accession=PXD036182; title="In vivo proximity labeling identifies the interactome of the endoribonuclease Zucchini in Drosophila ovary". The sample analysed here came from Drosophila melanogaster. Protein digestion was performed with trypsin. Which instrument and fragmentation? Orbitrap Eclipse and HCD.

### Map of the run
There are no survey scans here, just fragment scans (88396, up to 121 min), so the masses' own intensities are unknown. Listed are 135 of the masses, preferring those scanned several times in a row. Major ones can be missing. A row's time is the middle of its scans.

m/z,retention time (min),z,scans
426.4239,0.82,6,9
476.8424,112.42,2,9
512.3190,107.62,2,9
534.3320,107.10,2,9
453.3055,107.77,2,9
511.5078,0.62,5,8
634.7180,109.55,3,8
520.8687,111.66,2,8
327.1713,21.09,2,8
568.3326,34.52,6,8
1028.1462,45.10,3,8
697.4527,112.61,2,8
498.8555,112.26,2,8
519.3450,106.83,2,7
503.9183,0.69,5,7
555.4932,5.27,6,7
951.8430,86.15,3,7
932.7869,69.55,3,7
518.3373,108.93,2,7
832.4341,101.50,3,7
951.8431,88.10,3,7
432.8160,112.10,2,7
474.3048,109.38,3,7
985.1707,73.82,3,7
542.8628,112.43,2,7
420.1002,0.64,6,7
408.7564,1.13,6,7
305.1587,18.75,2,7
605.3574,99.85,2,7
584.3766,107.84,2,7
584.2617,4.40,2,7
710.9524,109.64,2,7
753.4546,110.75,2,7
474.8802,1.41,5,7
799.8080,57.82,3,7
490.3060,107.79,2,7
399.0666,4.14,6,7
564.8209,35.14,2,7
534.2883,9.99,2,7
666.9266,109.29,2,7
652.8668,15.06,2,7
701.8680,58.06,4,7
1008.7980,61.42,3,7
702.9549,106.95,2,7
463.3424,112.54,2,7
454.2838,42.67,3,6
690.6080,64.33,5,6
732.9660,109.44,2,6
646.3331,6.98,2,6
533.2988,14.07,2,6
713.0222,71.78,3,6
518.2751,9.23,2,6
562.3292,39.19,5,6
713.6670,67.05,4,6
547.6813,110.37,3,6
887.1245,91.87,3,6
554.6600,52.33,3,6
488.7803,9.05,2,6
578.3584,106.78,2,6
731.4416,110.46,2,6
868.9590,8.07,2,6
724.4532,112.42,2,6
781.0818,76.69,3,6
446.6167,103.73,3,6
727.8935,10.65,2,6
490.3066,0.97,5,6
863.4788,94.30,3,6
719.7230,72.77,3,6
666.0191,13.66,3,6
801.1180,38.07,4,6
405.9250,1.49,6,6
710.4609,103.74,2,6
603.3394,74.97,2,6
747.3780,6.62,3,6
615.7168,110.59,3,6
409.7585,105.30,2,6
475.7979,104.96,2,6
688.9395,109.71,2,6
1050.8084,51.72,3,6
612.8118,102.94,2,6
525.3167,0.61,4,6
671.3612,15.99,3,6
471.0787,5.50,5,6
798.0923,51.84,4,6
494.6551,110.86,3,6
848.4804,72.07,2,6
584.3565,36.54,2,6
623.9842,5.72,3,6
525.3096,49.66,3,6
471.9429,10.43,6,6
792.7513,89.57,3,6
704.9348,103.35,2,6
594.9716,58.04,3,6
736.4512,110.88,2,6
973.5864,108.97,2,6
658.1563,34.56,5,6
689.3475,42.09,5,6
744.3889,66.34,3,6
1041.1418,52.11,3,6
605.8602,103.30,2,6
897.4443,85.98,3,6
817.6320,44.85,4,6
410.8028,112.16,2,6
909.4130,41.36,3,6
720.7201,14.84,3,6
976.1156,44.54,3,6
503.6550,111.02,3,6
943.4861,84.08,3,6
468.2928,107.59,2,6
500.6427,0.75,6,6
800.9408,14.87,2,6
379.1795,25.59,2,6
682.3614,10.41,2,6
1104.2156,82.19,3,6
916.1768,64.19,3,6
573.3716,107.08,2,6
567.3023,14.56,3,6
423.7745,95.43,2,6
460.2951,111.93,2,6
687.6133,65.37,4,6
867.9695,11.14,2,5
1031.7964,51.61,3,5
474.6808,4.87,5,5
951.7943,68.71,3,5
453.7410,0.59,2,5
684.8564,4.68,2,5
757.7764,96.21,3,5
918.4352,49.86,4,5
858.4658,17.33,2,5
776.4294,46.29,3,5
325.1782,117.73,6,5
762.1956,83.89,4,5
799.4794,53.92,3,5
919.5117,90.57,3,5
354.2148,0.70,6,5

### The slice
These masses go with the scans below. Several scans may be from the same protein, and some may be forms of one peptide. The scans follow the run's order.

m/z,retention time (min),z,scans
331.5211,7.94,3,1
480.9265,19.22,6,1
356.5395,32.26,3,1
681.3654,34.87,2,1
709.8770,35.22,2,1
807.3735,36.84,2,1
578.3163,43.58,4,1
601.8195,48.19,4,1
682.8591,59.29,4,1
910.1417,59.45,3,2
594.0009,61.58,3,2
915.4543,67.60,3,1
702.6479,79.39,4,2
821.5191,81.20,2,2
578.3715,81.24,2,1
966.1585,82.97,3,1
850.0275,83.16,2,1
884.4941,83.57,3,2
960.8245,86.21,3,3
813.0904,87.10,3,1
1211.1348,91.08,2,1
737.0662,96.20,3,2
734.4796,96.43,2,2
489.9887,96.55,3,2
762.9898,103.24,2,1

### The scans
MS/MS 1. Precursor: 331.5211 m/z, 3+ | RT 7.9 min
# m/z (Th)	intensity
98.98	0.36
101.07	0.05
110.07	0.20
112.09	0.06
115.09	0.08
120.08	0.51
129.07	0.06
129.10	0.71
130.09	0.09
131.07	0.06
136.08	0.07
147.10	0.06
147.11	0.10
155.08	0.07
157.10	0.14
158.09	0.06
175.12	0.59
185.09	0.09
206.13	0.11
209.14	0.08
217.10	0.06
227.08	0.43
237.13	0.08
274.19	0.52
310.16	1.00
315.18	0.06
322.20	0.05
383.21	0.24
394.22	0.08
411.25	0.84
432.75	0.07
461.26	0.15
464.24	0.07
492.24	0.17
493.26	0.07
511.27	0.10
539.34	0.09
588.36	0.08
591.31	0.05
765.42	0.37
Likeliest peptide: AGVK[Biotin]HVR - highly likely
Marked peaks: a2 (101.07); immonium H (110.07); immonium R-NH3 (112.09); b2 (129.07); internal GV-CO (129.10); internal GV (157.10); y1-NH3 (158.09); y1 (175.12); y3++ (206.13); internal HV-CO (209.14); internal HV (237.13); y2 (274.19); y4++ (383.21); y3-NH3 (394.22); y3 (411.25); y5++ (432.75); y6++ (461.26); internal K[Biotin]H-CO (464.24); internal K[Biotin]H (492.24); internal GVK[Biotin] (511.27); internal VK[Biotin]H (591.31); y4 (765.42)

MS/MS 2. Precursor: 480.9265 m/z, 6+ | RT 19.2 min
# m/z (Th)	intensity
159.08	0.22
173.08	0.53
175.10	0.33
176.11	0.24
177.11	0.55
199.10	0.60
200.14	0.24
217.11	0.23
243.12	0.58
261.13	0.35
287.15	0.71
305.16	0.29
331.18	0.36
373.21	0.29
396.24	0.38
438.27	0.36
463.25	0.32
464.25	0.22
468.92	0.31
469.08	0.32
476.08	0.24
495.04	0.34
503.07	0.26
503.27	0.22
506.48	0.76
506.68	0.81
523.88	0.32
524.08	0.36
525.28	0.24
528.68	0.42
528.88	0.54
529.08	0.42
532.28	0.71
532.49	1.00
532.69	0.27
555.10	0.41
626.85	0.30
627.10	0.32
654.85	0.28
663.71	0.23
Likeliest peptide: no peptide assigned

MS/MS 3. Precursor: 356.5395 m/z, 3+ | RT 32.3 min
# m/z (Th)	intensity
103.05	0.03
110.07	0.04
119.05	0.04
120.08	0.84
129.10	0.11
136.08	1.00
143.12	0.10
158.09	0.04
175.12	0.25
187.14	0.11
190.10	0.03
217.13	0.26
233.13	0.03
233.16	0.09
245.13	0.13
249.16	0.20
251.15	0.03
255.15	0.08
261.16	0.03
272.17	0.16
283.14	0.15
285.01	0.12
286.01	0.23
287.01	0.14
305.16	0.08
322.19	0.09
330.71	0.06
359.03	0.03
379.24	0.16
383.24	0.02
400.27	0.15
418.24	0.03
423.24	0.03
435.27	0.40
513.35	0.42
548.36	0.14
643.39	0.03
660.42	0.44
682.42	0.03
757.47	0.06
Likeliest peptide: FYPFLKPR - almost certain
Marked peaks: immonium F (120.08); immonium Y (136.08); y1-NH3 (158.09); y1 (175.12); internal PF-CO (217.13); internal FL-CO (233.16); internal PF (245.13); y2-NH3 (255.15); internal FL (261.16); y2 (272.17); a2 (283.14); y5++ (330.71); y6++ (379.24); y3-NH3 (383.24); y3 (400.27); y4 (513.35); y5-NH3 (643.39); y5 (660.42); y6 (757.47)

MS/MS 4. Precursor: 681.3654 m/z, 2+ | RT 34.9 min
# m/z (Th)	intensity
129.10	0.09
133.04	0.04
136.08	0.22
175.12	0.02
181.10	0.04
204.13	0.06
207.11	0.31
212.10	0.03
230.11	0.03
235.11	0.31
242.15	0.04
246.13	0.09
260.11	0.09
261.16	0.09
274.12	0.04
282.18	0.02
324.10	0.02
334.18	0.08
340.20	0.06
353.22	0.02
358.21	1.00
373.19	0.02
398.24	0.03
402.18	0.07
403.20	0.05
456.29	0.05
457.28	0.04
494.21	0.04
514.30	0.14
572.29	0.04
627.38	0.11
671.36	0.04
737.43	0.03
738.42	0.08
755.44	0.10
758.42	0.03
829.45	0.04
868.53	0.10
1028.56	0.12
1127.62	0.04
Likeliest peptide: AYVC[Carbamidomethyl]IQLGVPGGK - almost certain
Marked peaks: y1-H2O (129.10); immonium C(cam) (133.04); immonium Y (136.08); y2 (204.13); a2 (207.11); internal PGG (212.10); b2 (235.11); internal IQ (242.15); internal C[Carbamidomethyl]I-CO (246.13); internal VC[Carbamidomethyl] (260.11); y3 (261.16); internal C[Carbamidomethyl]I (274.12); b3 (334.18); y4-H2O (340.20); y4 (358.21); internal VC[Carbamidomethyl]I (373.19); internal QLGV (398.24); internal C[Carbamidomethyl]IQ (402.18); y5 (457.28); b4 (494.21); y6 (514.30); y7 (627.38); y8-NH3 (738.42); y8 (755.44); y9 (868.53); y10 (1028.56); y11 (1127.62)

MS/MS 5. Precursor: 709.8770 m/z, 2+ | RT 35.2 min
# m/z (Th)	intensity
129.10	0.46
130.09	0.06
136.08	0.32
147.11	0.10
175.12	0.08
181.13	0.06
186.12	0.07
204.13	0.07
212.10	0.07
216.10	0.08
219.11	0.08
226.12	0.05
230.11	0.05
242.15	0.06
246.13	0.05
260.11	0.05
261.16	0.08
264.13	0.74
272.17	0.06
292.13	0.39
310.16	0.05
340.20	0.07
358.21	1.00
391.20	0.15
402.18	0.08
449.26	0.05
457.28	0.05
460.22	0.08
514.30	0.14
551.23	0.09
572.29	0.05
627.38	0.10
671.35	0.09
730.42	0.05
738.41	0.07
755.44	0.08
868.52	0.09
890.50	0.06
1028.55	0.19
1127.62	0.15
Against scan 4, the neutral mass is about 57.02 Da heavier. Shared peaks include that scan's y4, y5, y6, y7, y8, y9, y10 and y11. Moved by the same mass: that scan's b2 to 292.13, b3 to 391.20, b4 to 551.23.
Likeliest peptide: [Carbamidomethyl]-AYVC[Carbamidomethyl]IQLGVPGGK - more likely than not
Marked peaks: y1-H2O (129.10); y1-NH3 (130.09); immonium Y (136.08); y1 (147.11); y2-H2O (186.12); y2 (204.13); internal PGG (212.10); internal IQ (242.15); internal VC[Carbamidomethyl] (260.11); y3 (261.16); a2 (264.13); b2 (292.13); y4-H2O (340.20); y4 (358.21); b3 (391.20); internal C[Carbamidomethyl]IQ (402.18); y5 (457.28); y6 (514.30); b4 (551.23); y7 (627.38); y8-NH3 (738.41); y8 (755.44); y9 (868.52); y10 (1028.55); y11 (1127.62)

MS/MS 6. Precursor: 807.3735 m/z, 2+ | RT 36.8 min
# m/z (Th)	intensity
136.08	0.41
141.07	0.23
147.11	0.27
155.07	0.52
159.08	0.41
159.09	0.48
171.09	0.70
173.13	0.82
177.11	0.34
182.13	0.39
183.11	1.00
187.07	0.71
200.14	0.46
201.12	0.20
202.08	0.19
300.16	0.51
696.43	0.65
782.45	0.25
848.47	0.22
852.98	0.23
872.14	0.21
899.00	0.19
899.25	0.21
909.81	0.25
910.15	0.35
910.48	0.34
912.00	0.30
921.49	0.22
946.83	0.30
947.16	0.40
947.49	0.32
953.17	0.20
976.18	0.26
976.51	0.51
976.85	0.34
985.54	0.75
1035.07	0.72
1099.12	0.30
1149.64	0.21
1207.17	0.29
Likeliest peptide: unassigned

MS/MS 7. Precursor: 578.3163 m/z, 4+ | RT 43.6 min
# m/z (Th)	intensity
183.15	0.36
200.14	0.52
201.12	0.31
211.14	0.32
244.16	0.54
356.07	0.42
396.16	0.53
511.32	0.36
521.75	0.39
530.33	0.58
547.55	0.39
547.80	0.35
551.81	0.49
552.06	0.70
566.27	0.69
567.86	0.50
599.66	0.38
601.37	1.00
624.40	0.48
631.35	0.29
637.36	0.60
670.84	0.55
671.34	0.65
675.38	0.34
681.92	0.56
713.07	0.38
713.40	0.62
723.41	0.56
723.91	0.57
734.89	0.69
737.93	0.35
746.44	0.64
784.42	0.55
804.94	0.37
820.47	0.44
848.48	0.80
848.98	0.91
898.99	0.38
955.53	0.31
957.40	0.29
Likeliest peptide: [Acetyl]-MNILTKVKYSC[Carbamidomethyl]RVSSVLNR - highly likely
Marked peaks: y15+++ (599.66); y16+++ (637.36); y11++ (670.84); y11++ isotope (671.34); y18+++ (713.07); y18+++ isotope (713.40); y12++ (734.89); y13++ (784.42); y15++ (898.99); y16++ (955.53)

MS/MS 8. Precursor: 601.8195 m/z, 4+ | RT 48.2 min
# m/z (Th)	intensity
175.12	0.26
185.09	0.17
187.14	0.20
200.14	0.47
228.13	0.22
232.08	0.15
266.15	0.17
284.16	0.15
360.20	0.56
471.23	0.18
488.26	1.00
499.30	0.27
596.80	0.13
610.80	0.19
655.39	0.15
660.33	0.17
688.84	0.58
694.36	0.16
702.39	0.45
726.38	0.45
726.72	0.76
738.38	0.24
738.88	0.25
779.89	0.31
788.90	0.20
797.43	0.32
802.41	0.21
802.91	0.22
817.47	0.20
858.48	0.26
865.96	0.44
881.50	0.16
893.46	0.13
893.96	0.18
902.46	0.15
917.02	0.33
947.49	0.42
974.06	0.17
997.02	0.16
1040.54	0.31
Likeliest peptide: GGIPSVYHMVRSYVGVTLQGQR - almost certain
Marked peaks: y1 (175.12); internal PS (185.09); a3 (200.14); b3 (228.13); internal PSV-H2O (266.15); internal PSV (284.16); y3 (360.20); y4-NH3 (471.23); y4 (488.26); y6 (702.39); y19+++ (726.38); y19+++ isotope (726.72); y14++ (797.43); b15++ (802.41); b15++ isotope (802.91); y8 (858.48); y15++ (865.96); b17-H2O++ (893.46); b17-H2O++ isotope (893.96); b17++ (902.46); y16++ (947.49); y17++ (997.02); y18++ (1040.54)

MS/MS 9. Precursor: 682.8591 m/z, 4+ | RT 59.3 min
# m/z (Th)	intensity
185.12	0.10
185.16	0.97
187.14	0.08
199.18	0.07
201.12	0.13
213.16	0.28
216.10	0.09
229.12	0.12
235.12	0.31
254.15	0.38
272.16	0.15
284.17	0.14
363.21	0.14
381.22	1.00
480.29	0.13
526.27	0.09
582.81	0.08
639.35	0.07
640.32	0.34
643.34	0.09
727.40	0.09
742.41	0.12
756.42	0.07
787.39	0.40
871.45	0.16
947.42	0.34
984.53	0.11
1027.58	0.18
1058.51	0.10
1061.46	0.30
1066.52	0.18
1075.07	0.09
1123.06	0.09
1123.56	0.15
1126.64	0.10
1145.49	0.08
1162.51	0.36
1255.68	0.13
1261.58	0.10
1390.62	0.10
Likeliest peptide: VIGTLLGSVDKGVVEVTNC[Carbamidomethyl]FC[Carbamidomethyl]VPHK - almost certain
Marked peaks: a2 (185.16); internal VT (201.12); b2 (213.16); internal TN (216.10); internal VE (229.12); internal PH (235.12); internal IGT-H2O (254.15); internal IGT (272.16); y2 (284.17); y3-H2O (363.21); y3 (381.22); y4 (480.29); y5 (640.32); y6 (787.39); y7 (947.42); y8 (1061.46); y19++ (1066.52); y20++ (1123.06); y20++ isotope (1123.56); y9-NH3 (1145.49); y9 (1162.51); y10 (1261.58); y11 (1390.62)

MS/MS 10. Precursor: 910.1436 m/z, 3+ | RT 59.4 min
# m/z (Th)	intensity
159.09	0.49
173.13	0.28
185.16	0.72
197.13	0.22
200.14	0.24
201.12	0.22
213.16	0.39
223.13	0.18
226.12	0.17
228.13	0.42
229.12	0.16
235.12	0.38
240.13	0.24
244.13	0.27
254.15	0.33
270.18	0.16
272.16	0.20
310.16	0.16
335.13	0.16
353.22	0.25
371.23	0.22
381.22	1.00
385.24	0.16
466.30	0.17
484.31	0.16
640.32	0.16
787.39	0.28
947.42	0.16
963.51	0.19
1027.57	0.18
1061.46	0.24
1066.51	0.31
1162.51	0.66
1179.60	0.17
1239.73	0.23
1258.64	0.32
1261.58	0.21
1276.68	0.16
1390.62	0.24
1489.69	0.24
The same neutral mass as scan 9, in a different charge state and at about the same time. Shared peaks include scan 9's y5, y6, y7, y8, y9, y10, y11 and y19++.
Likeliest peptide: VIGTLLGSVDKGVVEVTNC[Carbamidomethyl]FC[Carbamidomethyl]VPHK - almost certain
Marked peaks: internal VT-CO (173.13); a2 (185.16); internal VP (197.13); internal VT (201.12); b2 (213.16); internal VE (229.12); internal PH (235.12); internal DK (244.13); internal IGT-H2O (254.15); b3 (270.18); internal IGT (272.16); b4-H2O (353.22); b4 (371.23); y3 (381.22); internal IGTL (385.24); b5-H2O (466.30); b5 (484.31); y5 (640.32); y6 (787.39); y7 (947.42); y8 (1061.46); y19++ (1066.51); y9 (1162.51); y21++ (1179.60); b13 (1239.73); y23++ (1258.64); y10 (1261.58); y11 (1390.62); y12 (1489.69)

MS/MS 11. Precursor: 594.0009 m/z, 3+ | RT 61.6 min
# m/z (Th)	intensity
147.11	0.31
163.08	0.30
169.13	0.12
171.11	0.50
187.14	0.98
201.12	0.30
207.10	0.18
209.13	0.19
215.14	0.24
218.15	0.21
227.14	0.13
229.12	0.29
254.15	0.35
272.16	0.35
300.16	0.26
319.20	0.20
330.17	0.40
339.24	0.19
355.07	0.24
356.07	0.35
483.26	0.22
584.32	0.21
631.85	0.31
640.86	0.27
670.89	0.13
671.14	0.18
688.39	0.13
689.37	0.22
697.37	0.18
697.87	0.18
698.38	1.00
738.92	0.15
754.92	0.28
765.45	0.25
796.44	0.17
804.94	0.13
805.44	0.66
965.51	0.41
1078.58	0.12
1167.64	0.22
Likeliest peptide: no confident match

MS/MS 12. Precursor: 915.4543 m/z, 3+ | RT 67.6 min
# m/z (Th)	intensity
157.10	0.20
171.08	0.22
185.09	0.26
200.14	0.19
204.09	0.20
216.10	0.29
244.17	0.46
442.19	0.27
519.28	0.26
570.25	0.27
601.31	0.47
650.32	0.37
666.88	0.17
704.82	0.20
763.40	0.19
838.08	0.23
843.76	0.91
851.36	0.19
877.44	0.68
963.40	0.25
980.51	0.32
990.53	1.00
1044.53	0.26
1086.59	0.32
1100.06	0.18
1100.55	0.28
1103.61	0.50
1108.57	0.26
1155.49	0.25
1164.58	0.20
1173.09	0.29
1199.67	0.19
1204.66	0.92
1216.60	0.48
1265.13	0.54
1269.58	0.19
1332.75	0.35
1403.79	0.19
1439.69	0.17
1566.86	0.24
Likeliest peptide: VDPFHNTALTIQIAC[Carbamidomethyl]LVENGDFNR - about even; alternatively SQPDAEALLADTYSVRDTKVHENGK - less likely
Marked peaks (first sequence): y7 (851.36)

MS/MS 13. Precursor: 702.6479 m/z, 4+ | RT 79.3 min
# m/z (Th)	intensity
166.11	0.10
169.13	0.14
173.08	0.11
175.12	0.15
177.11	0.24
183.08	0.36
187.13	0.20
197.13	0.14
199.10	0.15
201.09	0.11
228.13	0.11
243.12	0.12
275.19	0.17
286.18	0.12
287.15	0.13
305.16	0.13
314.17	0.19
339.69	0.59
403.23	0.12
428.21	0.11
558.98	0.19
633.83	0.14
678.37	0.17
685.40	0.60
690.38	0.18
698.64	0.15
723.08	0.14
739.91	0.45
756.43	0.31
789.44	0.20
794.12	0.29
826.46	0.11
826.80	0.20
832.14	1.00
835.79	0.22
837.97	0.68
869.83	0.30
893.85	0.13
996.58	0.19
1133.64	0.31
Likeliest peptide: [Acetyl]-SALNLTVRVHPVVLFQVVDAFERR - almost certain
Marked peaks: y2++ (166.11); internal PV-CO (169.13); y1 (175.12); b2-H2O (183.08); internal PV (197.13); b2 (201.09); internal LN (228.13); a3 (286.18); b3 (314.17); y5++ (339.69); b4 (428.21); y14+++ (558.98); y10++ (633.83); y5 (678.37); y11++ (690.38); y12++ (739.91); y19+++ (756.43); y13++ (789.44); y20+++ (794.12); y21+++ (832.14); y14++ (837.97); y22+++ (869.83); b9 (996.58); b10 (1133.64)

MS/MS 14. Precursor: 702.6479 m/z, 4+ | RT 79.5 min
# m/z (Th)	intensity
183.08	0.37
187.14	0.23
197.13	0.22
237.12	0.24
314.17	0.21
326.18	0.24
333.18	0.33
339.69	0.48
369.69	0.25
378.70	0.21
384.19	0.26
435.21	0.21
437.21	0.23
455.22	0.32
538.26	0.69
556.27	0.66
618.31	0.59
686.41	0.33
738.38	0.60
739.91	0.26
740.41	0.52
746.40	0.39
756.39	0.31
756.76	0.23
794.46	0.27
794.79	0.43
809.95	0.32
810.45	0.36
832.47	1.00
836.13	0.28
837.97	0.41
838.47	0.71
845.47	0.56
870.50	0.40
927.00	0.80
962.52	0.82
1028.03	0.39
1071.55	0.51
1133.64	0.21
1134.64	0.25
The same precursor as scan 13 and at about the same time. Recurring here: scan 13's b3, b10, y5++, y12++ and y14++.
Likeliest peptide: [Acetyl]-SALNLTVRVHPVVLFQVVDAFERR - about even
Marked peaks: b2-H2O (183.08); b3 (314.17); y5++ (339.69); y12++ (739.91); y14++ (837.97); y14++ isotope (838.47); b10 (1133.64); b10 isotope (1134.64)

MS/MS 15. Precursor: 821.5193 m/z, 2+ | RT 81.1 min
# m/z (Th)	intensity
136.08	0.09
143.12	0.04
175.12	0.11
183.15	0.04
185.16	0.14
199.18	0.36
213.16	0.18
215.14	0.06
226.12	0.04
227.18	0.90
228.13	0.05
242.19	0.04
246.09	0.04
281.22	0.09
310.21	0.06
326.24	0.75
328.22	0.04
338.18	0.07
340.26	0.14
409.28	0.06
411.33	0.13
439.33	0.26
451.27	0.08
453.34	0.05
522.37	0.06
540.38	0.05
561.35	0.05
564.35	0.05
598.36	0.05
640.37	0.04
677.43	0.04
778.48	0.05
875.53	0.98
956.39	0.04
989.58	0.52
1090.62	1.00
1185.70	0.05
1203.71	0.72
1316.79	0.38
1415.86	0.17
Likeliest peptide: LLVILTNPTLLLYR - almost certain
Marked peaks: immonium Y (136.08); y1 (175.12); internal LV-CO (185.16); a2 (199.18); internal LV (213.16); internal LT (215.14); b2 (227.18); internal ILT-H2O (310.21); b3 (326.24); internal ILT (328.22); y2 (338.18); internal LLL (340.26); a4 (411.33); b4 (439.33); y3 (451.27); y4 (564.35); y5 (677.43); y6 (778.48); y7 (875.53); y8 (989.58); y9 (1090.62); y10-H2O (1185.70); y10 (1203.71); y11 (1316.79); y12 (1415.86)

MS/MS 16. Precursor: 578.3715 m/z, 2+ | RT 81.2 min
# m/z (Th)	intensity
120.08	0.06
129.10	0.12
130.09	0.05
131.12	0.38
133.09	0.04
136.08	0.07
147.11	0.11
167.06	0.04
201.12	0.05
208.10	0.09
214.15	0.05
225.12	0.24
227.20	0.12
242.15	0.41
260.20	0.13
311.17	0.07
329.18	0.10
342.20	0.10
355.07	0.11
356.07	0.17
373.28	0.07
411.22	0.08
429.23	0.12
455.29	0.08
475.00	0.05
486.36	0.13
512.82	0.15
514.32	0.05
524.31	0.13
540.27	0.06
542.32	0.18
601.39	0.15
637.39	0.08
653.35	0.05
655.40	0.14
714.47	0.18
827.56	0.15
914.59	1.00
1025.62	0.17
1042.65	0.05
Likeliest peptide: LQSLLDLILK - almost certain
Marked peaks: y1-H2O (129.10); y1-NH3 (130.09); y1 (147.11); internal SL (201.12); a2 (214.15); b2-NH3 (225.12); b2 (242.15); y2 (260.20); b3-H2O (311.17); b3 (329.18); internal LLD (342.20); y3 (373.28); internal SLLD (429.23); internal LLDL (455.29); y4 (486.36); y9-H2O++ (512.82); y5 (601.39); b6-NH3 (653.35); y6 (714.47); y7 (827.56); y8 (914.59); y9-NH3 (1025.62); y9 (1042.65)

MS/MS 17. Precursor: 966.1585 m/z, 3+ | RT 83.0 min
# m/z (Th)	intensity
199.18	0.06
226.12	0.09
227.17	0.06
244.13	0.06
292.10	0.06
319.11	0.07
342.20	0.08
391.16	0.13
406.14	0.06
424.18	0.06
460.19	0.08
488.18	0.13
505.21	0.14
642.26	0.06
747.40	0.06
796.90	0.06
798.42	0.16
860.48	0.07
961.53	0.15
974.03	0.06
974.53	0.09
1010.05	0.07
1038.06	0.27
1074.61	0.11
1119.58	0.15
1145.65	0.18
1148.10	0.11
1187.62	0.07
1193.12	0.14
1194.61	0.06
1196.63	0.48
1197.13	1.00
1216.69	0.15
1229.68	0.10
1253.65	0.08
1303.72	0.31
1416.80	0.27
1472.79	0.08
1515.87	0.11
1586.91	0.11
Likeliest peptide: VSGM[Oxidation]NPGYGATC[Carbamidomethyl]VAVLSAALTILRESDK - almost certain
Marked peaks: internal IL-CO (199.18); b3-H2O (226.12); internal IL (227.17); b3 (244.13); internal SGM[Oxidation] (292.10); internal GM[Oxidation]N (319.11); b4 (391.16); internal SGM[Oxidation]N (406.14); b5-NH3 (488.18); b5 (505.21); b7-NH3 (642.26); y6 (747.40); y7 (860.48); y8 (961.53); y18++ (974.03); y18++ isotope (974.53); y20++ (1038.06); y9 (1074.61); y21++ (1119.58); y10 (1145.65); y22++ (1148.10); y23-H2O++ (1187.62); y23++ (1196.63); y23++ isotope (1197.13); y11 (1216.69); y24++ (1253.65); y12 (1303.72); y13 (1416.80); y14 (1515.87); y15 (1586.91)

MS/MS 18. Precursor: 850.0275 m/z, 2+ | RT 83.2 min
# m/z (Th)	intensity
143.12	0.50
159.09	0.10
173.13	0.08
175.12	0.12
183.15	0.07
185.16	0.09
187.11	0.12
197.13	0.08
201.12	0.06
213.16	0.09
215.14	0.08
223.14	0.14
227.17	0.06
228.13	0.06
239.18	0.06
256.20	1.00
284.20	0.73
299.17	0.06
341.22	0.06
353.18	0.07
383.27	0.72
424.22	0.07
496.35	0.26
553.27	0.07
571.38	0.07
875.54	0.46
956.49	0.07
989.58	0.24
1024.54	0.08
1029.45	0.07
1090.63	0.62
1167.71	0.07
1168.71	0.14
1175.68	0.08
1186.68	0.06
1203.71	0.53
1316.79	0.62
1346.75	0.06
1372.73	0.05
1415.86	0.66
Compared with scan 15, the neutral mass is about 57.02 Da heavier. The peaks in common include that scan's y1, y7, y8, y9, y10, y11 and y12. Moved by the same mass: scan 15's b2 to 284.20, b3 to 383.27, b4 to 496.35.
Likeliest peptide: [Carbamidomethyl]-LLVILTNPTLLLYR - about even
Marked peaks: a1 (143.12); y1 (175.12); internal LV-CO (185.16); internal LT-H2O (197.13); internal LV (213.16); internal LT (215.14); internal IL (227.17); a2 (256.20); b2 (284.20); b3 (383.27); b4 (496.35); y7 (875.54); y8 (989.58); y9 (1090.63); y10-NH3 (1186.68); y10 (1203.71); y11 (1316.79); y12 (1415.86)

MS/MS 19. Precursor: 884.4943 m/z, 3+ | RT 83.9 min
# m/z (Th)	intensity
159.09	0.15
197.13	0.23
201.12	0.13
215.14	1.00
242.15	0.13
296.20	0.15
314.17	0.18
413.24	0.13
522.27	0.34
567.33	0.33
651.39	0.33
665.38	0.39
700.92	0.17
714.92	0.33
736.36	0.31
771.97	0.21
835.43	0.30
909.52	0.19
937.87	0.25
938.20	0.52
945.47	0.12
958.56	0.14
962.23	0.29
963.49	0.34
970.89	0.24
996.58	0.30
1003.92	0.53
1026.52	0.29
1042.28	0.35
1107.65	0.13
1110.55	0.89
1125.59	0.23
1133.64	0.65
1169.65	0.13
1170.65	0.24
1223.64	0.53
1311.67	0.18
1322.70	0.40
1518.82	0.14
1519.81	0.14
Compared with scan 13, the neutral mass is about 156.10 Da lighter. Recurring here: that scan's b3, b9 and b10. Shifted by that mass: scan 13's y5 to 522.27 (y4 here).
Likeliest peptide: [Acetyl]-SALNLTVRVHPVVLFQVVDAFER - highly likely
Marked peaks: internal PV (197.13); internal TV (201.12); internal LT (215.14); internal PVV (296.20); b3 (314.17); y4 (522.27); b10++ (567.33); b12++ (665.38); b13++ (714.92); y6 (736.36); y7 (835.43); y8-H2O (945.47); b17++ (958.56); y8 (963.49); b9 (996.58); y9 (1110.55); b10 (1133.64); y20++ (1169.65); y10 (1223.64); y11 (1322.70); y13 (1518.82)

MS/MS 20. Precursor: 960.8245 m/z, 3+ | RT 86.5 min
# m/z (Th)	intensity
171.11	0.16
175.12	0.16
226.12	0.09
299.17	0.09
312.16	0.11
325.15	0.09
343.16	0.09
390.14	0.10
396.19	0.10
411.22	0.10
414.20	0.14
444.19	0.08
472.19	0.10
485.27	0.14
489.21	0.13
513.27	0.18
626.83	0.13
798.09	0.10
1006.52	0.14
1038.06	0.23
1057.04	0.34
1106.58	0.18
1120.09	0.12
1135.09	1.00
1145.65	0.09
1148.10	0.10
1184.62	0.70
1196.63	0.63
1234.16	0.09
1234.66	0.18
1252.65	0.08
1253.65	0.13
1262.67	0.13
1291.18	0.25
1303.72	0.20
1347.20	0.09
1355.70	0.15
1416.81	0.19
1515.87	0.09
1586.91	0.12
Compared with scan 17, this peptide measures about 16.00 Da lighter. Recurring here: that scan's y12, y13, y14, y15, y20++, y22++, y23++ and y24++. Moved by the same mass: that scan's b5 to 489.21.
Likeliest peptide: VSGMNPGYGATC[Carbamidomethyl]VAVLSAALTILRESDK - highly likely
Marked peaks: b3-H2O (226.12); internal SGMN (390.14); b5-NH3 (472.19); b5 (489.21); y20++ (1038.06); y10 (1145.65); y22++ (1148.10); y23++ (1196.63); y24++ (1253.65); y12 (1303.72); y13 (1416.81); y14 (1515.87); y15 (1586.91)

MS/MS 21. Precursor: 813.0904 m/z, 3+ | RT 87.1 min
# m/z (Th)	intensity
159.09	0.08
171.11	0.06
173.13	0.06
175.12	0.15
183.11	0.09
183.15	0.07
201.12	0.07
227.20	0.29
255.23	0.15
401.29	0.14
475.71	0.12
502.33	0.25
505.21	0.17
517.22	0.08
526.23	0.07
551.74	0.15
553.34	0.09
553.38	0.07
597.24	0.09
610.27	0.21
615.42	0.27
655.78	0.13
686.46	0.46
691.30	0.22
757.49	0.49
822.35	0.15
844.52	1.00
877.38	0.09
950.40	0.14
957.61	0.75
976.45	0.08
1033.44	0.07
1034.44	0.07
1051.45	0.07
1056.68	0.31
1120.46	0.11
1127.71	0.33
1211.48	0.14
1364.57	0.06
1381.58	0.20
Compared with scan 17, this peptide measures about 459.20 Da lighter. The peaks in common include that scan's b5. Moved by the same mass: scan 17's y8 to 502.33 (y4 here), y9 to 615.42 (y5 here), y10 to 686.46 (y6 here), y11 to 757.49 (y7 here), y12 to 844.52 (y8 here).
Likeliest peptide: VSGM[Oxidation]NPGYGATC[Carbamidomethyl]VAVLSAALTILR - almost certain
Marked peaks: internal VA (171.11); internal LS-CO (173.13); y1 (175.12); internal LS-H2O (183.11); internal LS (201.12); y3 (401.29); y4 (502.33); b5 (505.21); y5 (615.42); y6 (686.46); y7 (757.49); b8 (822.35); y8 (844.52); b10 (950.40); y9 (957.61); b11-H2O (1033.44); b11-H2O isotope (1034.44); b11 (1051.45); y10 (1056.68); y11 (1127.71); b12 (1211.48); b14-NH3 (1364.57); b14 (1381.58)

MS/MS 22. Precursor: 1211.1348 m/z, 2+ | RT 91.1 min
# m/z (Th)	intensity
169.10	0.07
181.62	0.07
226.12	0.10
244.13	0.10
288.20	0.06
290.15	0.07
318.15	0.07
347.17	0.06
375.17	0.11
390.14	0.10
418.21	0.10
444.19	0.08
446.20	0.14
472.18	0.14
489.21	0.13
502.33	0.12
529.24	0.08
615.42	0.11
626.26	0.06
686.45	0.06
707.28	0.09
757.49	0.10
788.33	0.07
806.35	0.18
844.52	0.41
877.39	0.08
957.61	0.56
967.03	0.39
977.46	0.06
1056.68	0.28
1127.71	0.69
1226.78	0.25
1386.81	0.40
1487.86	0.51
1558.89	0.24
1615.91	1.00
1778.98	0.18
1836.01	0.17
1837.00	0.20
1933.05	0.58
Relative to scan 21, this peptide measures about 15.99 Da lighter. The peaks in common include scan 21's y4, y5, y6, y7, y8, y9, y10 and y11. Moved by the same mass: that scan's b5 to 489.21, b8 to 806.35.
Likeliest peptide: VSGMNPGYGATC[Carbamidomethyl]VAVLSAALTILR - almost certain
Marked peaks: b2-H2O (169.10); b3-H2O (226.12); b3 (244.13); y2 (288.20); internal PGY (318.15); a4 (347.17); b4 (375.17); internal SGMN (390.14); internal PGYGA (446.20); b5-NH3 (472.18); b5 (489.21); y4 (502.33); y5 (615.42); b7-NH3 (626.26); y6 (686.45); y7 (757.49); b8-H2O (788.33); b8 (806.35); y8 (844.52); y9 (957.61); y19++ (967.03); y10 (1056.68); y11 (1127.71); y12 (1226.78); y13 (1386.81); y14 (1487.86); y15 (1558.89); y16 (1615.91); y17 (1778.98); y18 (1836.01); y19 (1933.05)

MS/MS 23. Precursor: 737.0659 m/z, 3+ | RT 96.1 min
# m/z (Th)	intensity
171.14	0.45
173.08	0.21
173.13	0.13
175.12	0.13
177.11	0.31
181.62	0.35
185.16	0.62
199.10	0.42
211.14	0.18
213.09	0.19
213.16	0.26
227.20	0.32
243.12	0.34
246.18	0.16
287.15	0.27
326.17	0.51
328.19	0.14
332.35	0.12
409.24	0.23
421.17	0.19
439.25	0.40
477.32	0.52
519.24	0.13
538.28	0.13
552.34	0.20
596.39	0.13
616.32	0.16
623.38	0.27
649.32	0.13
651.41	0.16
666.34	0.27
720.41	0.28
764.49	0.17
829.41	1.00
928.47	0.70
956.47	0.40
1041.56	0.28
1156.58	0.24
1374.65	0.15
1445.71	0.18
Likeliest peptide: VLPDILLASMDIVYQEYVK - almost certain
Marked peaks: a2 (185.16); internal LP (211.14); internal PD (213.09); b2 (213.16); y2 (246.18); internal LPD (326.17); internal DIV (328.19); y3 (409.24); internal YQE (421.17); internal LPDI (439.25); y4 (538.28); internal PDILL (552.34); internal PDILLA (623.38); y5-NH3 (649.32); b6 (651.41); y5 (666.34); b7 (764.49); y6 (829.41); y7 (928.47); y8 (1041.56); y9 (1156.58); y11 (1374.65); y12 (1445.71)

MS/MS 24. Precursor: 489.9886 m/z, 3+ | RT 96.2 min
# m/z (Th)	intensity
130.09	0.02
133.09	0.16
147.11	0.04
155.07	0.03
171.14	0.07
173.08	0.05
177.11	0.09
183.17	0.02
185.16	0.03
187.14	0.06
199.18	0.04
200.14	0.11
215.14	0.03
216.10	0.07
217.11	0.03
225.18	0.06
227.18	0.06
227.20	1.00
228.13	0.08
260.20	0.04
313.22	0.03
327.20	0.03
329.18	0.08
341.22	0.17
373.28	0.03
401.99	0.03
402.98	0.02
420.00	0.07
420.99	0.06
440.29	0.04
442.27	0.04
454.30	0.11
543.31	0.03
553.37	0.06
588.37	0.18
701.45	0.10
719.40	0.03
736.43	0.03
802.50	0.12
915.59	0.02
Likeliest peptide: NLLLVITLSQLIK - almost certain
Marked peaks: y1-NH3 (130.09); y1 (147.11); y3++ (187.14); a2 (200.14); b2 (228.13); y2 (260.20); a3 (313.22); internal LSQ (329.18); b3 (341.22); y3 (373.28); internal LSQL (442.27); b4 (454.30); b5 (553.37); y5 (588.37); y6 (701.45); y7 (802.50); y8 (915.59)

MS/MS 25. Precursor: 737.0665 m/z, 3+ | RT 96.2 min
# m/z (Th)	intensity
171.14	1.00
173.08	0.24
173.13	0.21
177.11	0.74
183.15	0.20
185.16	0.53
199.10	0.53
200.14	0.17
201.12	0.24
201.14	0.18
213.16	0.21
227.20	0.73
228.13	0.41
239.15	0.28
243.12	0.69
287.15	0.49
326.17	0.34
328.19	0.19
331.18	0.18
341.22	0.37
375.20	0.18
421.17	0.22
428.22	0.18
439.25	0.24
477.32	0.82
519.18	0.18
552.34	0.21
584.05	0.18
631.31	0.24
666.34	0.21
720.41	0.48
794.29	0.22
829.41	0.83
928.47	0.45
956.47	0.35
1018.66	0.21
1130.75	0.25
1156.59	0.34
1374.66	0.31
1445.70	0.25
Same precursor as scan 23 and at about the same time. Shared peaks include that scan's b2, y5, y6, y7, y9, y11 and y12.
Likeliest peptide: VLPDILLASMDIVYQEYVK - highly likely
Marked peaks: a2 (185.16); b2 (213.16); internal LPD (326.17); internal DIV (328.19); internal YQE (421.17); internal LPDI (439.25); internal PDILL (552.34); y5 (666.34); y6 (829.41); y7 (928.47); y9 (1156.59); y11 (1374.66); y12 (1445.70)

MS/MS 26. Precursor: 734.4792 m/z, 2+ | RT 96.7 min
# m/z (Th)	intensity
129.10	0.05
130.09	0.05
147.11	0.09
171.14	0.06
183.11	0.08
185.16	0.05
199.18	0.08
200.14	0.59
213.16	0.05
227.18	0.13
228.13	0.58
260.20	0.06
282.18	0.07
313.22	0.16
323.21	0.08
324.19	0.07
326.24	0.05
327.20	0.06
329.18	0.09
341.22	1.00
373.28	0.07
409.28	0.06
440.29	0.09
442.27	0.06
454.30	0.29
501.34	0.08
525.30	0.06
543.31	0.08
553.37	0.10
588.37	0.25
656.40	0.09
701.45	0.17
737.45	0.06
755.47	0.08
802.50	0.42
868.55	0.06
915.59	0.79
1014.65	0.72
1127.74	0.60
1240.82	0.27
The same neutral mass as scan 24, at another charge and at about the same time. The peaks in common include that scan's b5, y1, y2, y3, y5, y6, y7 and y8.
Likeliest peptide: NLLLVITLSQLIK - almost certain
Marked peaks: y1-H2O (129.10); y1-NH3 (130.09); y1 (147.11); internal LV-CO (185.16); internal LL-CO (199.18); a2 (200.14); internal LV (213.16); internal LL (227.18); b2 (228.13); y2 (260.20); a3 (313.22); b3-H2O (323.21); b3-NH3 (324.19); internal LLV (326.24); internal LSQ (329.18); b3 (341.22); y3 (373.28); internal LSQL (442.27); b4 (454.30); y4 (501.34); b5 (553.37); y5 (588.37); y6 (701.45); y7 (802.50); y8 (915.59); y9 (1014.65); y10 (1127.74); y11 (1240.82)

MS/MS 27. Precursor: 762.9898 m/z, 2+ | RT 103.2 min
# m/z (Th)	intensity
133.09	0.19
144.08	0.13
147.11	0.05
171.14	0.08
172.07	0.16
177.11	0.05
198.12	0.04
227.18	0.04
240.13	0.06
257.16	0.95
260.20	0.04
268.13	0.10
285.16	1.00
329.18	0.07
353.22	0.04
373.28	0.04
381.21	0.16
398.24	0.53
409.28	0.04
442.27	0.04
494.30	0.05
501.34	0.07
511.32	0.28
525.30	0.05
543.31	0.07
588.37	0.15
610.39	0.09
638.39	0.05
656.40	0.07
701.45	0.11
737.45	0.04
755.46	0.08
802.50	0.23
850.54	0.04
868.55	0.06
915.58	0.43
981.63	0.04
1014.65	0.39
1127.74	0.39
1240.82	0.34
Against scan 24, the neutral mass is about 57.02 Da heavier. Shared peaks include scan 24's y1, y2, y3, y5, y6, y7 and y8. Shifted by that mass: that scan's b2 to 285.16, b3 to 398.24, b4 to 511.32, b5 to 610.39.
Likeliest peptide: [Carbamidomethyl]-NLLLVITLSQLIK - more likely than not
Marked peaks: a1 (144.08); y1 (147.11); b1 (172.07); internal LL (227.18); a2 (257.16); y2 (260.20); b2-NH3 (268.13); b2 (285.16); internal LSQ (329.18); y3 (373.28); b3-NH3 (381.21); b3 (398.24); internal LSQL (442.27); b4-NH3 (494.30); y4 (501.34); b4 (511.32); y5 (588.37); b5 (610.39); y6 (701.45); y7 (802.50); y8 (915.58); y9 (1014.65); y10 (1127.74); y11 (1240.82)

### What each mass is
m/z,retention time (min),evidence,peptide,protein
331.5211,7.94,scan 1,AGVK[Biotin]HVR,Mgtor
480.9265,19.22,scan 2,unknown,-
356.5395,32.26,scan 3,FYPFLKPR,Sccpdh1
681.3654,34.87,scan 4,AYVC[Carbamidomethyl]IQLGVPGGK,eIF3f1
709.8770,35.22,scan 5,[Carbamidomethyl]-AYVC[Carbamidomethyl]IQLGVPGGK (uncertain),"eIF3f1, if the peptide is right"
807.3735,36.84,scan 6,unknown,-
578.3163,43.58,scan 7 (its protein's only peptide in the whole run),[Acetyl]-MNILTKVKYSC[Carbamidomethyl]RVSSVLNR,GEO11079p1 (A2VEK1) (rests on one peptide)
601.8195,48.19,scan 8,GGIPSVYHMVRSYVGVTLQGQR,Nup93-1
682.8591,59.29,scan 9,VIGTLLGSVDKGVVEVTNC[Carbamidomethyl]FC[Carbamidomethyl]VPHK,eIF3f1
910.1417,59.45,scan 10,VIGTLLGSVDKGVVEVTNC[Carbamidomethyl]FC[Carbamidomethyl]VPHK,eIF3f1
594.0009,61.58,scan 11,unknown,-
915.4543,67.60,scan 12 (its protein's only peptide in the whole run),VDPFHNTALTIQIAC[Carbamidomethyl]LVENGDFNR (uncertain),"Cdc16, if the peptide is right (rests on one peptide)"
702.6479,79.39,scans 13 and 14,[Acetyl]-SALNLTVRVHPVVLFQVVDAFERR,eIF3f1
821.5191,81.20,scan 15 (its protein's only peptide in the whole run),LLVILTNPTLLLYR,timeout (rests on one peptide)
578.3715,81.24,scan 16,LQSLLDLILK,eIF3f1
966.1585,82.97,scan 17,VSGM[Oxidation]NPGYGATC[Carbamidomethyl]VAVLSAALTILRESDK,Sccpdh1
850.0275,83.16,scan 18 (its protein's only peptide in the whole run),[Carbamidomethyl]-LLVILTNPTLLLYR (uncertain),"timeout, if the peptide is right (rests on one peptide)"
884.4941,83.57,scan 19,[Acetyl]-SALNLTVRVHPVVLFQVVDAFER,eIF3f1
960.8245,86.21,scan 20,VSGMNPGYGATC[Carbamidomethyl]VAVLSAALTILRESDK,Sccpdh1
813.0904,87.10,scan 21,VSGM[Oxidation]NPGYGATC[Carbamidomethyl]VAVLSAALTILR,Sccpdh1
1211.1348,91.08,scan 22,VSGMNPGYGATC[Carbamidomethyl]VAVLSAALTILR,Sccpdh1
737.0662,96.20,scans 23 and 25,VLPDILLASMDIVYQEYVK,Nup93-1
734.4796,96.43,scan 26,NLLLVITLSQLIK,eIF3f1
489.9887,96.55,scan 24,NLLLVITLSQLIK,eIF3f1
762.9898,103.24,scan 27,[Carbamidomethyl]-NLLLVITLSQLIK (uncertain),"eIF3f1, if the peptide is right"

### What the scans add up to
- Scans 3, 17, 20, 21 and 22: 3 peptides of AT14148p (Sccpdh1, Q9VN86). These scans cover residues 220-227 and 365-392 of its 430 residues.
- Scans 4, 9, 10, 13, 16, 19, 24 and 26: 6 peptides of Eukaryotic translation initiation factor 3 subunit F-1 (eIF3f1, Q9VN50). These scans cover residues 2-25, 32-56, 131-143, 199-208 and 253-265 of its 280 residues. Scans 5, 14 and 27 may belong here too.
- Scans 8, 23 and 25: 2 peptides of Nuclear pore complex protein Nup93-1 (Nup93-1, Q9XZ06). These scans cover residues 277-298 and 744-762 of its 823 residues.